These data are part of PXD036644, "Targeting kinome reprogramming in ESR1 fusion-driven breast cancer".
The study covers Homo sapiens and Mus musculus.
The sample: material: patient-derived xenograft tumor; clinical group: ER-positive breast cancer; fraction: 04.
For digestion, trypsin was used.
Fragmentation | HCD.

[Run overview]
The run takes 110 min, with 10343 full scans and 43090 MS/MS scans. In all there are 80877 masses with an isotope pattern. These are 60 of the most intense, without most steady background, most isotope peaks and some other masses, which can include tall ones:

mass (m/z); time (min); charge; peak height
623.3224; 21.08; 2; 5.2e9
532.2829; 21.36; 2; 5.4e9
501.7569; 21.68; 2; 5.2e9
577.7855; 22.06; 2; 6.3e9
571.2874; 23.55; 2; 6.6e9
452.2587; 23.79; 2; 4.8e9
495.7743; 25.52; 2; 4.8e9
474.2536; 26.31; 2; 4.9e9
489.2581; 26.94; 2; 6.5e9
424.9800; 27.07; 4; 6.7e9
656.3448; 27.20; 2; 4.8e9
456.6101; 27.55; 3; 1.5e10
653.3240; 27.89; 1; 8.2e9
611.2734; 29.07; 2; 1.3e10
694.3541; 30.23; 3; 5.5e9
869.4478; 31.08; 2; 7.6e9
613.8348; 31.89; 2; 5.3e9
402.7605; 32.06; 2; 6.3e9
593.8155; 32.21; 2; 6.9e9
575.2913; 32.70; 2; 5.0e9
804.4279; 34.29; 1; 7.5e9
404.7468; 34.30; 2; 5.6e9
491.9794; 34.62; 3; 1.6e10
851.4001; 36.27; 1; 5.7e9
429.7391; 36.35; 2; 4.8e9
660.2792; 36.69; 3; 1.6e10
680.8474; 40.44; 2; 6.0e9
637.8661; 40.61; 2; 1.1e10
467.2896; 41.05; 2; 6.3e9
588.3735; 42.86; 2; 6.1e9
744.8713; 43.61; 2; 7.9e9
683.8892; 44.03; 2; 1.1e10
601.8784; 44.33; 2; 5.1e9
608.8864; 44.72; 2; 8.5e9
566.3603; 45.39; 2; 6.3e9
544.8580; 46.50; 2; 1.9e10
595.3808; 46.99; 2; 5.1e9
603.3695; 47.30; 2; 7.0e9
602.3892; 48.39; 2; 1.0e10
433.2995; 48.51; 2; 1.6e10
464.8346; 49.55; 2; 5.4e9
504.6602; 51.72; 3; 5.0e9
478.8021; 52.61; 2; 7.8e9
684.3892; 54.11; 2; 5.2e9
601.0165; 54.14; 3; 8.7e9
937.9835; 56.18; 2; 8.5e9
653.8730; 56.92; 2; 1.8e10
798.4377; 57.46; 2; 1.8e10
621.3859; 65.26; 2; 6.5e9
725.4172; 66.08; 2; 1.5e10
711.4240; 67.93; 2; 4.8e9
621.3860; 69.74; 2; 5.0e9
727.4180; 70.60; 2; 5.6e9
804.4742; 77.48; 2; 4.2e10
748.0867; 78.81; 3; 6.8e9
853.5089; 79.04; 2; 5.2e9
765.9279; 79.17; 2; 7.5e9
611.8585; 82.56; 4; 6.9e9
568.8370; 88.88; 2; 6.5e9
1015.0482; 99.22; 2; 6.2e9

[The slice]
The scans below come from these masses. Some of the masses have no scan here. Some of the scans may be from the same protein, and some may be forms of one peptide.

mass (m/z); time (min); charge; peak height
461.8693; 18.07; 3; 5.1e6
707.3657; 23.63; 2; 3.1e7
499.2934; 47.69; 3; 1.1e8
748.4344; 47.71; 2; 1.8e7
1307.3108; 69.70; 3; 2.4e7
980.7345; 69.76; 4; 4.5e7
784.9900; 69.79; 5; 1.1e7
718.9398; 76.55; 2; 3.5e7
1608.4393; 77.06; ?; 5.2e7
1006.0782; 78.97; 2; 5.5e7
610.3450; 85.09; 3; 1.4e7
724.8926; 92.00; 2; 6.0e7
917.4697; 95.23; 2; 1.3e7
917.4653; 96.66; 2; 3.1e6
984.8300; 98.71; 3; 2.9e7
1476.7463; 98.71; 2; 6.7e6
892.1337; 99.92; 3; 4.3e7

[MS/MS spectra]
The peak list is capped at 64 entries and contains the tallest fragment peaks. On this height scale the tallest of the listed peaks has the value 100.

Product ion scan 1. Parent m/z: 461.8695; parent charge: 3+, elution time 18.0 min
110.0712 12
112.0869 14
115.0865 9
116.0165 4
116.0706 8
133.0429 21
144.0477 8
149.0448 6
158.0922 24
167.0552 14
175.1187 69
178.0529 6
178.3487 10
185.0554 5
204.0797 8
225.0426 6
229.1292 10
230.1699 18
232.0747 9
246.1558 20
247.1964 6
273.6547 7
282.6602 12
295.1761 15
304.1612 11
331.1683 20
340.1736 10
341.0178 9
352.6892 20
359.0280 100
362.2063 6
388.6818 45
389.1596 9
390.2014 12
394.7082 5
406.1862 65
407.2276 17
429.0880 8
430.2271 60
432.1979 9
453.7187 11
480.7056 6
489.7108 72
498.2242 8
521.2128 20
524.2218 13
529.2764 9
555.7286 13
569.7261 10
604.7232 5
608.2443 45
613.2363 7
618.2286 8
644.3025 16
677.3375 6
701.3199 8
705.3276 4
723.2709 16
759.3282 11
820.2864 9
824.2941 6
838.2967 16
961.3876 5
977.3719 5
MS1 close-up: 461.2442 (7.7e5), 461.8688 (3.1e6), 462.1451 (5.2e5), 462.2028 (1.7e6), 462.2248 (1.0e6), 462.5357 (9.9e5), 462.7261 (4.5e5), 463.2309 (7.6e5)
Fragment matches: 175.1187 (y1 +R), 246.1558 (y2 +A), 406.1862 (y3 +C[Carbamidomethyl]), 521.2128 (y4 +D), 608.2443 (y5 +S), 723.2709 (y6 +D), 838.2967 (y7 +D), 390.2014 (b1 +[TMT6plex]-C[Carbamidomethyl]), 273.6547 (b2^2 +R), 331.1683 (b3^2 +D), 388.6818 (b4^2 +D), 432.1979 (b5^2 +S), 489.7108 (b6^2 +D), 569.7261 (b7^2 +C[Carbamidomethyl]), 158.0922 (y1-NH3), 229.1292 (y2-NH3), 389.1596 (y3-NH3), 820.2864 (y7-H2O), 977.3719 (y8-NH3), 529.2764 (b2-NH3), 644.3025 (b3-NH3), 759.3282 (b4-NH3), 961.3876 (b6-NH3), 480.7056 (b6-H2O^2), 362.2063 (a1), 204.0797 (int(C[Carbamidomethyl]A-CO)), 232.0747 (int(C[Carbamidomethyl]A)), 112.0869 (imm(R-NH3)), 133.0429 (imm(C(cam))), 230.1699 (whole tag)
Matches: {"[TMT6plex]-C[Carbamidomethyl]RDDSDC[Carbamidomethyl]AR": "confident, 99%"}

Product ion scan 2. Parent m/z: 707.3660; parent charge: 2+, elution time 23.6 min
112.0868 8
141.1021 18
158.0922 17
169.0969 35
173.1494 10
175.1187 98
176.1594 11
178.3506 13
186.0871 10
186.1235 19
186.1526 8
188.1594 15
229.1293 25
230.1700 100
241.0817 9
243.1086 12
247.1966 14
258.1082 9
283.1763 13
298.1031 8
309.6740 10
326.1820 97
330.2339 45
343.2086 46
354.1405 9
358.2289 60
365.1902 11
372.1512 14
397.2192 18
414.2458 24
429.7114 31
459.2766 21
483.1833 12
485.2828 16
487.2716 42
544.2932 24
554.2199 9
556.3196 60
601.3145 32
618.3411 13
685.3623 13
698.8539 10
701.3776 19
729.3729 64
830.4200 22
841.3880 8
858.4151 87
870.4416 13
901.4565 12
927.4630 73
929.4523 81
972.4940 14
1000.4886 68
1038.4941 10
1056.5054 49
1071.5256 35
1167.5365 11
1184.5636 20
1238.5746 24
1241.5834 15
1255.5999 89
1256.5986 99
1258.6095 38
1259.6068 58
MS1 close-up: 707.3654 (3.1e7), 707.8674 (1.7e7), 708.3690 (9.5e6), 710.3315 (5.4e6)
Fragment matches: 175.1187 (y1 +R), 343.2086 (y3 +PA), 414.2458 (y4 +A), 485.2828 (y5 +A), 556.3196 (y6 +A), 685.3623 (y7 +E), 870.4416 (y9 +GQ), 927.4630 (y10 +G), 1056.5054 (y11 +E), 358.2289 (b1 +[TMT6plex]-Q), 487.2716 (b2 +E), 544.2932 (b3 +G), 601.3145 (b4 +G), 729.3729 (b5 +Q), 858.4151 (b6 +E), 929.4523 (b7 +A), 1000.4886 (b8 +A), 1071.5256 (b9 +A), 158.0922 (y1-NH3), 229.1293 (y2-NH3), 326.1820 (y3-NH3), 397.2192 (y4-NH3), 1038.4941 (y11-H2O), 841.3880 (b6-NH3), 330.2339 (a1), 459.2766 (a2), 701.3776 (a5), 830.4200 (a6), 901.4565 (a7), 972.4940 (a8), 698.8539 (p-NH3^2), 141.1021 (int(AP-CO)), 169.0969 (int(AP)), 186.0871 (int(GQ)), 243.1086 (int(GGQ)), 258.1082 (int(QE)), 372.1512 (int(EGGQ)), 112.0868 (imm(R-NH3)), 230.1700 (whole tag)
Matches: {"[TMT6plex]-QEGGQEAAAPAR": "confident, 99%"}

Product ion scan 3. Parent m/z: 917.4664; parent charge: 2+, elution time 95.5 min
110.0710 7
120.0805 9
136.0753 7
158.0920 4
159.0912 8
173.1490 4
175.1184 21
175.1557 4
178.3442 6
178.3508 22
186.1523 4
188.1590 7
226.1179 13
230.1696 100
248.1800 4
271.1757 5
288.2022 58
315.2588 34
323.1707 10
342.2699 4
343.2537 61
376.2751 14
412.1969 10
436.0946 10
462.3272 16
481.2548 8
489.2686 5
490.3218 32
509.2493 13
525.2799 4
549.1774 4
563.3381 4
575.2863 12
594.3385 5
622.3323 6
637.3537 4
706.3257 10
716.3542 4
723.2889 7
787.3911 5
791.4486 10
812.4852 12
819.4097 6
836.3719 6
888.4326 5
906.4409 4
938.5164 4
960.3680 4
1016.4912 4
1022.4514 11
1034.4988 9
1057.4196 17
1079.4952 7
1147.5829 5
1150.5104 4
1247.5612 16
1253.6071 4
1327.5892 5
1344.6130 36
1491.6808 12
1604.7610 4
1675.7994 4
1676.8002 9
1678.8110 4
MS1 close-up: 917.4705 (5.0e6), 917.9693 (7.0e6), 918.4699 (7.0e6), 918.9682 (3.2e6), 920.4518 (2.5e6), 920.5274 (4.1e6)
Fragment matches: 175.1184 (y1 +R), 288.2022 (y2 +I), 723.2889 (y5 +C[Carbamidomethyl]C[Carbamidomethyl]D), 836.3719 (y6 +I), 1022.4514 (y7 +W), 1150.5104 (y8 +Q), 1247.5612 (y9 +P), 1344.6130 (y10 +P), 1491.6808 (y11 +F), 343.2537 (b1 +[TMT6plex]-L), 490.3218 (b2 +F), 812.4852 (b5 +PPQ), 158.0920 (y1-NH3), 271.1757 (y2-NH3), 1327.5892 (y10-NH3), 315.2588 (a1), 462.3272 (a2), 226.1179 (int(PQ)), 323.1707 (int(PPQ)), 412.1969 (int(PQW)), 436.0946 (int(C[Carbamidomethyl]C[Carbamidomethyl]D)), 509.2493 (int(PPQW)), 525.2799 (int(PQWI)), 549.1774 (int(IC[Carbamidomethyl]C[Carbamidomethyl]D)), 622.3323 (int(PPQWI)), 120.0805 (imm(F)), 159.0912 (imm(W)), 230.1696 (whole tag)
Matches: {"[TMT6plex]-LFPPQWIC[Carbamidomethyl]C[Carbamidomethyl]DIR": "confident, 99%"}

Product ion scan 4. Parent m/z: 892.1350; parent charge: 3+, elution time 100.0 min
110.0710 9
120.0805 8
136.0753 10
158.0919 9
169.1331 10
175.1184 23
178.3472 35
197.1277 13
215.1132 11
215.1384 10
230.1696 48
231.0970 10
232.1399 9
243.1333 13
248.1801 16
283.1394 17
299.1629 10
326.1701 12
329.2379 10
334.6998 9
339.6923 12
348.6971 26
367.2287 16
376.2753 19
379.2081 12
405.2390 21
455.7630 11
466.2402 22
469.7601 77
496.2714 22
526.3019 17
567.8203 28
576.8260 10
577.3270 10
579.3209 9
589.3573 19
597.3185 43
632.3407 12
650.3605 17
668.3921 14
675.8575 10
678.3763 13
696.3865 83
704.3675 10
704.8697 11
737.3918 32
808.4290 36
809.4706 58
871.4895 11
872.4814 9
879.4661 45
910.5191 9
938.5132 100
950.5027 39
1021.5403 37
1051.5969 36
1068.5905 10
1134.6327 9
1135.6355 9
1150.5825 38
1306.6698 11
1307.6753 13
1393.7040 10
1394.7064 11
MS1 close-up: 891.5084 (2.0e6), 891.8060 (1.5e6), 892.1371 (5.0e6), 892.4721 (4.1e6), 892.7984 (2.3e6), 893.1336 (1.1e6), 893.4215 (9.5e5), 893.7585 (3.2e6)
Fragment matches: 175.1184 (y1 +R), 232.1399 (y2 +G), 379.2081 (y3 +F), 466.2402 (y4 +S), 579.3209 (y5 +I), 650.3605 (y6 +A), 737.3918 (y7 +S), 808.4290 (y8 +A), 879.4661 (y9 +A), 950.5027 (y10 +A), 1021.5403 (y11 +A), 1150.5825 (y12 +E), 1306.6698 (y14 +GV), 1393.7040 (y15 +S), 367.2287 (b1 +[TMT6plex]-H), 496.2714 (b2 +E), 597.3185 (b3 +T), 299.1629 (b3^2), 696.3865 (b4 +V), 348.6971 (b4^2), 809.4706 (b5 +L), 405.2390 (b5^2), 938.5132 (b6 +E), 469.7601 (b6^2), 1051.5969 (b7 +L), 526.3019 (b7^2), 576.8260 (b8^2 +T), 158.0919 (y1-NH3), 215.1132 (y2-NH3), 678.3763 (b4-H2O), 339.6923 (b4-H2O^2), 1134.6327 (b8-H2O), 567.8203 (b8-H2O^2), 675.8575 (b10-H2O^2), 704.3675 (b11-H2O^2), 668.3921 (a4), 910.5191 (a6), 197.1277 (int(LT-H2O)), 215.1384 (int(LT)), 231.0970 (int(ET)), 243.1333 (int(LE)), 110.0710 (imm(H)), 120.0805 (imm(F)), 230.1696 (whole tag), 577.3270 (b8^2 M+1), 704.8697 (b11-H2O^2 M+1), 1135.6355 (b8-H2O M+1), 1307.6753 (y14 M+1), 1394.7064 (y15 M+1)
Matches: {"[TMT6plex]-HETVLELTESGVEAAAASAISFGR": "confident, 99%"}

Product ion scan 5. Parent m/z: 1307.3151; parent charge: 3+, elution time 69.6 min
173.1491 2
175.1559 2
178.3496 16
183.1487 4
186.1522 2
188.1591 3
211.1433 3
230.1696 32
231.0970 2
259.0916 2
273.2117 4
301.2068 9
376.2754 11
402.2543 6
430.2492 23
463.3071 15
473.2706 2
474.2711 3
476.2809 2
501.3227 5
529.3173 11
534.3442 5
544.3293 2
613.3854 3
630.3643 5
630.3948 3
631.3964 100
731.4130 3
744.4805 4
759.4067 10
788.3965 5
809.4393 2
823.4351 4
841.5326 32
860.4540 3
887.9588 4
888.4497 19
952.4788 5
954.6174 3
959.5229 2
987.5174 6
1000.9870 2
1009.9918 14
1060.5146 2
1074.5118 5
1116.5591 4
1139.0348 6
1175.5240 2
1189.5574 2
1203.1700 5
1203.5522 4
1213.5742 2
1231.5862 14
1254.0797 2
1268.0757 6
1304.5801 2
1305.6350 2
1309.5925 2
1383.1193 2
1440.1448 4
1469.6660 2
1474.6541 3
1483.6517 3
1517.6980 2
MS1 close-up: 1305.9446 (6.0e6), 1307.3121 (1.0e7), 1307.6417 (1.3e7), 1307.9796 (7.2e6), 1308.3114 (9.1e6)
Fragment matches: 376.2754 (y1 +K[TMT6plex]), 463.3071 (y2 +S), 534.3442 (y3 +A), 631.3964 (y4 +P), 744.4805 (y5 +I), 841.5326 (y6 +P), 954.6174 (y7 +L), 301.2068 (b1 +[TMT6plex]-A), 430.2492 (b2 +E), 529.3173 (b3 +V), 630.3643 (b4 +T), 759.4067 (b5 +E), 888.4497 (b6 +E), 987.5174 (b7 +V), 1116.5591 (b8 +E), 1231.5862 (b9 +D), 823.4351 (b11^2 +GK[TMT6plex]), 887.9588 (b12^2 +E), 952.4788 (b13^2 +E), 1009.9918 (b14^2 +D), 1074.5118 (b15^2 +E), 1139.0348 (b16^2 +E), 1203.5522 (b17^2 +E), 1268.0757 (b18^2 +E), 1383.1193 (b20^2 +TE), 1440.1448 (b21^2 +N), 1483.6517 (b22^2 +S), 613.3854 (y4-H2O), 1213.5742 (b9-H2O), 1000.9870 (b14-H2O^2), 1309.5925 (b19-H2O^2), 1474.6541 (b22-H2O^2), 273.2117 (a1), 402.2543 (a2), 501.3227 (a3), 731.4130 (a5), 860.4540 (a6), 959.5229 (a7), 183.1487 (int(LP-CO)), 211.1433 (int(LP)), 231.0970 (int(TE)), 259.0916 (int(EE)), 544.3293 (int(GK[TMT6plex]E)), 230.1696 (whole tag)
Matches: {"[TMT6plex]-AEVTEEVEDGK[TMT6plex]EEDEEEETENSLPIPASK[TMT6plex]": "confident, 99%"}

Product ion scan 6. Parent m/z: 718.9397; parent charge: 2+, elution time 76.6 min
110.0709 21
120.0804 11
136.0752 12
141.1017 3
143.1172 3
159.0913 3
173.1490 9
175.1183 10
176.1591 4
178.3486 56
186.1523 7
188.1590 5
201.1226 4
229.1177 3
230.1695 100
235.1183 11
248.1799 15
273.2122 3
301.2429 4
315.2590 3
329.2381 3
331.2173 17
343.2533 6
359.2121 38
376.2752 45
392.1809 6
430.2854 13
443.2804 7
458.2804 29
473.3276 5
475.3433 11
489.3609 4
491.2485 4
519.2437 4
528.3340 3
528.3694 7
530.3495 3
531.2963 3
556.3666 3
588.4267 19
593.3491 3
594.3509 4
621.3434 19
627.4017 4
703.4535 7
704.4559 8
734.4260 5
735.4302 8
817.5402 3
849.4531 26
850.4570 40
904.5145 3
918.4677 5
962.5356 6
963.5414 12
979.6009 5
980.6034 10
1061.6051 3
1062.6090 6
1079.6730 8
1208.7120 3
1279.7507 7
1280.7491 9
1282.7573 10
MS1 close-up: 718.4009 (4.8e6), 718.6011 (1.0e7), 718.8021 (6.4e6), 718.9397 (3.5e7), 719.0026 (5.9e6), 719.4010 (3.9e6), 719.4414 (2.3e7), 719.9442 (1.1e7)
Fragment matches: 376.2752 (y1 +K[TMT6plex]), 475.3433 (y2 +V), 588.4267 (y3 +L), 703.4535 (y4 +D), 979.6009 (y6 +YL), 359.2121 (b1 +[TMT6plex]-E), 458.2804 (b2 +V), 621.3434 (b3 +Y), 734.4260 (b4 +L), 849.4531 (b5 +D), 962.5356 (b6 +L), 1061.6051 (b7 +V), 331.2173 (a1), 430.2854 (a2), 593.3491 (a3), 392.1809 (int(YLD)), 491.2485 (int(VYLD)), 136.0752 (imm(Y)), 230.1695 (whole tag)
Matches: {"[TMT6plex]-EVYLDLVK[TMT6plex]": "confident, 99%"}

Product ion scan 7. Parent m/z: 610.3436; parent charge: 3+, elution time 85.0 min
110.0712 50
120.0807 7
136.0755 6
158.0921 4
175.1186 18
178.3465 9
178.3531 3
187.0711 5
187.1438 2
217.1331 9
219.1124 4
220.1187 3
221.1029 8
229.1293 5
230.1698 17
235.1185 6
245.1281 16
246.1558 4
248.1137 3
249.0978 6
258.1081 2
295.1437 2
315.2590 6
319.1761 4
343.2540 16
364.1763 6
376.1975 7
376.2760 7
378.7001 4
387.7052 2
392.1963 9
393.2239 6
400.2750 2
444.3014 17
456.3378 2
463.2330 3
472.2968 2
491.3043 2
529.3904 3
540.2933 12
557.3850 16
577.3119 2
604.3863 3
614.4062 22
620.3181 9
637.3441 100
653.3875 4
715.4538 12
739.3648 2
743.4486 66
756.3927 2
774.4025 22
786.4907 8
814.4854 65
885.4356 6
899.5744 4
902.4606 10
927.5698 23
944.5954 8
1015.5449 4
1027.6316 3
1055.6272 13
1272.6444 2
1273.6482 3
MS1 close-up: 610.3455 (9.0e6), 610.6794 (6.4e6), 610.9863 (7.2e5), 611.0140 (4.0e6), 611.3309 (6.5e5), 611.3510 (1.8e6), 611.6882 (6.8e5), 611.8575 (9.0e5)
Fragment matches: 175.1186 (y1 +R), 246.1558 (y2 +A), 393.2239 (y3 +F), 540.2933 (y4 +F), 637.3441 (y5 +P), 319.1761 (y5^2), 774.4025 (y6 +H), 387.7052 (y6^2), 902.4606 (y7 +Q), 1015.5449 (y8 +L), 1272.6444 (y11 +GEA), 343.2540 (b1 +[TMT6plex]-L), 444.3014 (b2 +T), 557.3850 (b3 +L), 614.4062 (b4 +G), 743.4486 (b5 +E), 814.4854 (b6 +A), 927.5698 (b7 +L), 1055.6272 (b8 +Q), 158.0921 (y1-NH3), 229.1293 (y2-NH3), 376.1975 (y3-NH3), 620.3181 (y5-NH3), 885.4356 (y7-NH3), 315.2590 (a1), 529.3904 (a3), 715.4538 (a5), 786.4907 (a6), 899.5744 (a7), 1027.6316 (a8), 187.0711 (int(GE)), 217.1331 (int(PF-CO)), 219.1124 (int(FA)), 235.1185 (int(HP)), 245.1281 (int(PF)), 258.1081 (int(GEA)), 295.1437 (int(FF)), 392.1963 (int(PFF)), 463.2330 (int(PFFA)), 110.0712 (imm(H)), 120.0807 (imm(F)), 230.1698 (whole tag), 1273.6482 (y11 M+1)
Matches: {"[TMT6plex]-LTLGEALQHPFFAR": "confident, 99%"}

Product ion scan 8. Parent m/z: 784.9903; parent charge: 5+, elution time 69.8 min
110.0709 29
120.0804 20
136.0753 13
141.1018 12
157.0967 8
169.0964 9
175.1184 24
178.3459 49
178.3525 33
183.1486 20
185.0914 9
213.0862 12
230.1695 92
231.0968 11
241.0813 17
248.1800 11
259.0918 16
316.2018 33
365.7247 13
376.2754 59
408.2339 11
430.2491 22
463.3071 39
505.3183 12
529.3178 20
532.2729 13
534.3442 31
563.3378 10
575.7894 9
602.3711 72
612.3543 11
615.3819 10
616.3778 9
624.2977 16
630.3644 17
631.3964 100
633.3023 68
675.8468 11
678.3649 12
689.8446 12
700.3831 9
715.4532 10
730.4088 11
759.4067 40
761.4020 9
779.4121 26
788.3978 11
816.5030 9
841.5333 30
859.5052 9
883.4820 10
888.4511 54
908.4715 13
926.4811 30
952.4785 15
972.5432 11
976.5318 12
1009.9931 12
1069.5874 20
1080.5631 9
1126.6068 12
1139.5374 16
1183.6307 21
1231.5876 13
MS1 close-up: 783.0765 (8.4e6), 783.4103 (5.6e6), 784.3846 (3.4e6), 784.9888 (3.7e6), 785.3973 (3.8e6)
Fragment matches: 376.2754 (y1 +K[TMT6plex]), 463.3071 (y2 +S), 534.3442 (y3 +A), 631.3964 (y4 +P), 316.2018 (y4^2), 841.5333 (y6 +PI), 430.2491 (b2 +[TMT6plex]-AE), 529.3178 (b3 +V), 630.3644 (b4 +T), 759.4067 (b5 +E), 888.4511 (b6 +E), 1231.5876 (b9 +VED), 952.4785 (b13^2), 1009.9931 (b14^2 +D), 612.3543 (b4-H2O), 602.3711 (a4), 230.1695 (whole tag)
Matches: {"[TMT6plex]-AEVTEEVEDGK[TMT6plex]EEDEEEETENSLPIPASK[TMT6plex] picked at isotope +1": "fairly confident, 85%"}

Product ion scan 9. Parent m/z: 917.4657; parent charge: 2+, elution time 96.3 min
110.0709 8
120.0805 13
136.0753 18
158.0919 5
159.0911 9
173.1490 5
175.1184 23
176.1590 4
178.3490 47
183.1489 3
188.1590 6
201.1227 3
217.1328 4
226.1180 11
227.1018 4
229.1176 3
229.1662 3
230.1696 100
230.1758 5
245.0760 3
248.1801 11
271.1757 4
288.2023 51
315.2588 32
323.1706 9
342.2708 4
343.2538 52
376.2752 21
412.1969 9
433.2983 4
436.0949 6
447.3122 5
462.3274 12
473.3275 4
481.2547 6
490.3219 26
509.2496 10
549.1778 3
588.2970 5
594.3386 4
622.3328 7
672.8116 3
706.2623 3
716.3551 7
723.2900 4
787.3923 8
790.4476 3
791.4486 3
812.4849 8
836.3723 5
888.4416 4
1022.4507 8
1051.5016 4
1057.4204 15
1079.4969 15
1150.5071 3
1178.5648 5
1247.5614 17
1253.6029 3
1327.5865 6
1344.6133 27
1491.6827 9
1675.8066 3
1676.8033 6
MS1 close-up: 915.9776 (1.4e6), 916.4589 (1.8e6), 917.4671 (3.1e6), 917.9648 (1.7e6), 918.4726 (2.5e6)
The same precursor as scan 3. Shared peaks include scan 3's y2, y5, y6, y7, y8, y9, y10 and y11.
Fragment matches: 175.1184 (y1 +R), 288.2023 (y2 +I), 723.2900 (y5 +C[Carbamidomethyl]C[Carbamidomethyl]D), 836.3723 (y6 +I), 1022.4507 (y7 +W), 1150.5071 (y8 +Q), 1247.5614 (y9 +P), 1344.6133 (y10 +P), 672.8116 (y10^2), 1491.6827 (y11 +F), 343.2538 (b1 +[TMT6plex]-L), 490.3219 (b2 +F), 812.4849 (b5 +PPQ), 158.0919 (y1-NH3), 271.1757 (y2-NH3), 706.2623 (y5-NH3), 1327.5865 (y10-NH3), 315.2588 (a1), 462.3274 (a2), 201.1227 (int(DI-CO)), 226.1180 (int(PQ)), 229.1176 (int(DI)), 323.1706 (int(PPQ)), 412.1969 (int(PQW)), 436.0949 (int(C[Carbamidomethyl]C[Carbamidomethyl]D)), 509.2496 (int(PPQW)), 549.1778 (int(IC[Carbamidomethyl]C[Carbamidomethyl]D)), 622.3328 (int(PPQWI)), 120.0805 (imm(F)), 159.0911 (imm(W)), 230.1696 (whole tag)
Matches: {"[TMT6plex]-LFPPQWIC[Carbamidomethyl]C[Carbamidomethyl]DIR": "confident, 99%"}

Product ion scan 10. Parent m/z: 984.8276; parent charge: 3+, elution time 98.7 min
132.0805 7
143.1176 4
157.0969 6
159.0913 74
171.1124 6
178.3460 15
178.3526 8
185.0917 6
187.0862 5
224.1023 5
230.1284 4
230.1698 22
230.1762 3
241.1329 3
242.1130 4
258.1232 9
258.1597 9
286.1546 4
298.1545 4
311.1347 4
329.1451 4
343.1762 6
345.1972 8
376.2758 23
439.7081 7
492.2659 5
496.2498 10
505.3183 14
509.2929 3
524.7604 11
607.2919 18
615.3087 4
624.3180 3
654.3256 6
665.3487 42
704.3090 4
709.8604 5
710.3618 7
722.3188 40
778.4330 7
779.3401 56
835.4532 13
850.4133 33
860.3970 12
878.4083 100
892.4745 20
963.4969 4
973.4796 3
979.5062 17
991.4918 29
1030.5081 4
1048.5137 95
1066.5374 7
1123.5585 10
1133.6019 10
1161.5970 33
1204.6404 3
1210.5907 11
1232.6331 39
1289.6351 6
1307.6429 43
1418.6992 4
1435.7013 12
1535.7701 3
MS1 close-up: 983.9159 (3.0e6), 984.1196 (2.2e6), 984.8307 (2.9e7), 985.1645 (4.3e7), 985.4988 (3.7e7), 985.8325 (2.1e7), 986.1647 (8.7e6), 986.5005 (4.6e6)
Fragment matches: 376.2758 (y1 +K[TMT6plex]), 505.3183 (y2 +E), 665.3487 (y3 +C[Carbamidomethyl]), 778.4330 (y4 +I), 835.4532 (y5 +G), 892.4745 (y6 +G), 979.5062 (y7 +S), 1066.5374 (y8 +S), 1123.5585 (y9 +G), 1210.5907 (y10 +S), 1307.6429 (y11 +P), 654.3256 (y11^2), 1435.7013 (y13 +GA), 345.1972 (b1 +[TMT6plex]-D), 492.2659 (b2 +F), 607.2919 (b3 +D), 722.3188 (b4 +D), 779.3401 (b5 +G), 878.4083 (b6 +V), 991.4918 (b7 +L), 1048.5137 (b8 +G), 1161.5970 (b9 +L), 1232.6331 (b10 +A), 1289.6351 (y11-H2O), 704.3090 (b4-H2O), 860.3970 (b6-H2O), 973.4796 (b7-H2O), 1030.5081 (b8-H2O), 850.4133 (a6), 963.4969 (a7), 1133.6019 (a9), 1204.6404 (a10), 143.1176 (int(LG-CO)), 157.0969 (int(GV)), 171.1124 (int(LG)), 185.0917 (int(PS)), 224.1023 (int(PSG-H2O)), 230.1284 (int(AW-CO)), 242.1130 (int(PSG)), 258.1232 (int(AW)), 258.1597 (int(WV-CO)), 286.1546 (int(WV)), 329.1451 (int(PSGS)), 343.1762 (int(WVG)), 159.0913 (imm(W)), 230.1698 (whole tag)
Matches: {"[TMT6plex]-DFDDGVLGLAWVGAPSGSSGGIC[Carbamidomethyl]EK[TMT6plex]": "confident, 99%"}

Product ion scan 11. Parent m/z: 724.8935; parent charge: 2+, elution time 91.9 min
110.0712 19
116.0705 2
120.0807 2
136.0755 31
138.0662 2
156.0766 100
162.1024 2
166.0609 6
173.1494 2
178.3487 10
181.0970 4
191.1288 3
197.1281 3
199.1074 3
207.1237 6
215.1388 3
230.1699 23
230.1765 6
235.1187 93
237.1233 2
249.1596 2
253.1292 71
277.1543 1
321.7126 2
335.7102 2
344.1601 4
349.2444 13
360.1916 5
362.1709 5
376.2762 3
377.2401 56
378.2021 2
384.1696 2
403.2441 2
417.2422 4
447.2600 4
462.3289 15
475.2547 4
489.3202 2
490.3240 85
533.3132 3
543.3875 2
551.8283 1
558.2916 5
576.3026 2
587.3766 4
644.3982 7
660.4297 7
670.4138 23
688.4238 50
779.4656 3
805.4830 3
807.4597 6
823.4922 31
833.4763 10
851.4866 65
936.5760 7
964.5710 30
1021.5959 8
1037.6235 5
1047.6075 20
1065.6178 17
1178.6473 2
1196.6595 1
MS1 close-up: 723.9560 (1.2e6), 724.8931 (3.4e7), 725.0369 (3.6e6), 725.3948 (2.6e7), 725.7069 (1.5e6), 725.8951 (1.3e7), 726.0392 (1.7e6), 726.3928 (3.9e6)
Fragment matches: 156.0766 (y1 +H), 253.1292 (y2 +P), 384.1696 (y3 +M), 377.2401 (b1 +[TMT6plex]-F), 490.3240 (b2 +L), 587.3766 (b3 +P), 688.4238 (b4 +T), 851.4866 (b5 +Y), 964.5710 (b6 +L), 1065.6178 (b7 +T), 1196.6595 (b8 +M), 138.0662 (y1-H2O), 235.1187 (y2-H2O), 670.4138 (b4-H2O), 833.4763 (b5-H2O), 1047.6075 (b7-H2O), 1178.6473 (b8-H2O), 349.2444 (a1), 462.3289 (a2), 660.4297 (a4), 823.4922 (a5), 936.5760 (a6), 1037.6235 (a7), 181.0970 (int(PT-H2O)), 197.1281 (int(LT-H2O)), 199.1074 (int(PT)), 215.1388 (int(LT)), 249.1596 (int(YL-CO)), 277.1543 (int(YL)), 344.1601 (int(PTY-H2O)), 360.1916 (int(TYL-H2O)), 362.1709 (int(PTY)), 378.2021 (int(TYL)), 475.2547 (int(LPTY)), 576.3026 (int(PTYLT)), 110.0712 (imm(H)), 120.0807 (imm(F)), 136.0755 (imm(Y)), 230.1699 (whole tag)
Matches: {"[TMT6plex]-FLPTYLTMPH": "confident, 99%"}

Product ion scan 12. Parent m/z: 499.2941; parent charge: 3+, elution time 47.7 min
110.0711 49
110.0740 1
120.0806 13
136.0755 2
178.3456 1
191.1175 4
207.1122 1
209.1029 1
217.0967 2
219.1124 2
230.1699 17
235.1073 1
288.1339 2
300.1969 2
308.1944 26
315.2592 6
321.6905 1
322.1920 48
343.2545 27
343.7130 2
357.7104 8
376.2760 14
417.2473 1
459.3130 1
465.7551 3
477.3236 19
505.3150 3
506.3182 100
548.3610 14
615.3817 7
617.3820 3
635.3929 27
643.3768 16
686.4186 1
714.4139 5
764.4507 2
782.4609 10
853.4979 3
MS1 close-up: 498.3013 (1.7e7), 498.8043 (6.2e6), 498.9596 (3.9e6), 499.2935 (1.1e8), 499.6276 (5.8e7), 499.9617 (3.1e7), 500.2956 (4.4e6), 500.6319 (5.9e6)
Fragment matches: 376.2760 (y1 +K[TMT6plex]), 477.3236 (y2 +T), 548.3610 (y3 +A), 635.3929 (y4 +S), 782.4609 (y5 +F), 853.4979 (y6 +A), 343.2545 (b1 +[TMT6plex]-L), 506.3182 (b2 +Y), 643.3768 (b3 +H), 322.1920 (b3^2), 714.4139 (b4 +A), 357.7104 (b4^2), 459.3130 (y2-H2O), 617.3820 (y4-H2O), 764.4507 (y5-H2O), 465.7551 (b6-H2O^2), 315.2592 (a1), 615.3817 (a3), 686.4186 (a4), 191.1175 (int(AF-CO)), 207.1122 (int(FS-CO)), 209.1029 (int(HA)), 217.0967 (int(FS-H2O)), 219.1124 (int(AF)), 235.1073 (int(FS)), 110.0711 (imm(H)), 120.0806 (imm(F)), 136.0755 (imm(Y)), 230.1699 (whole tag)
Matches: {"[TMT6plex]-LYHAFSATK[TMT6plex]": "confident, 99%"}

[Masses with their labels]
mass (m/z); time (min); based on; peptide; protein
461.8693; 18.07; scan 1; [TMT6plex]-C[Carbamidomethyl]RDDSDC[Carbamidomethyl]AR; ADAM10
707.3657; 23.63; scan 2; [TMT6plex]-QEGGQEAAAPAR; IGHMBP2
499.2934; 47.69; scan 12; [TMT6plex]-LYHAFSATK[TMT6plex]; Serping1
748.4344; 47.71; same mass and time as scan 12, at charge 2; [TMT6plex]-LYHAFSATK[TMT6plex]; Serping1
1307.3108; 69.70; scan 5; [TMT6plex]-AEVTEEVEDGK[TMT6plex]EEDEEEETENSLPIPASK[TMT6plex]; SLK
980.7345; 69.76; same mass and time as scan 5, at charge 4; [TMT6plex]-AEVTEEVEDGK[TMT6plex]EEDEEEETENSLPIPASK[TMT6plex]; SLK
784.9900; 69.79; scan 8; [TMT6plex]-AEVTEEVEDGK[TMT6plex]EEDEEEETENSLPIPASK[TMT6plex] picked at isotope +1; SLK
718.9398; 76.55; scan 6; [TMT6plex]-EVYLDLVK[TMT6plex]; TOM1L1
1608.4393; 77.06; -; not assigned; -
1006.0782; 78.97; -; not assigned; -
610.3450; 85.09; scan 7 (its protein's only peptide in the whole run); [TMT6plex]-LTLGEALQHPFFAR; CLK2 (rests on one peptide)
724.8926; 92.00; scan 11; [TMT6plex]-FLPTYLTMPH; Serping1
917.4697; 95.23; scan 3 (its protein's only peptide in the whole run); [TMT6plex]-LFPPQWIC[Carbamidomethyl]C[Carbamidomethyl]DIR; METTL3 (rests on one peptide)
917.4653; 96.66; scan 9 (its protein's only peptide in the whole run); [TMT6plex]-LFPPQWIC[Carbamidomethyl]C[Carbamidomethyl]DIR; METTL3 (rests on one peptide)
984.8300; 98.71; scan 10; [TMT6plex]-DFDDGVLGLAWVGAPSGSSGGIC[Carbamidomethyl]EK[TMT6plex]; ADAM10
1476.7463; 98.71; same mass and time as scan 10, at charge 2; [TMT6plex]-DFDDGVLGLAWVGAPSGSSGGIC[Carbamidomethyl]EK[TMT6plex]; ADAM10
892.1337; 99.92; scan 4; [TMT6plex]-HETVLELTESGVEAAAASAISFGR; Serping1

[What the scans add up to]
- Scans 1 and 10: 2 peptides of Disintegrin and metalloproteinase domain-containing protein 10 (ADAM10, O14672, Homo sapiens). These scans cover residues 322-346 and 524-532 of its 748 residues.
- Scans 4, 11 and 12: 3 peptides of Plasma protease C1 inhibitor (Serping1, P97290, Mus musculus). These scans cover residues 158-166, 395-404 and 447-470 of its 504 residues.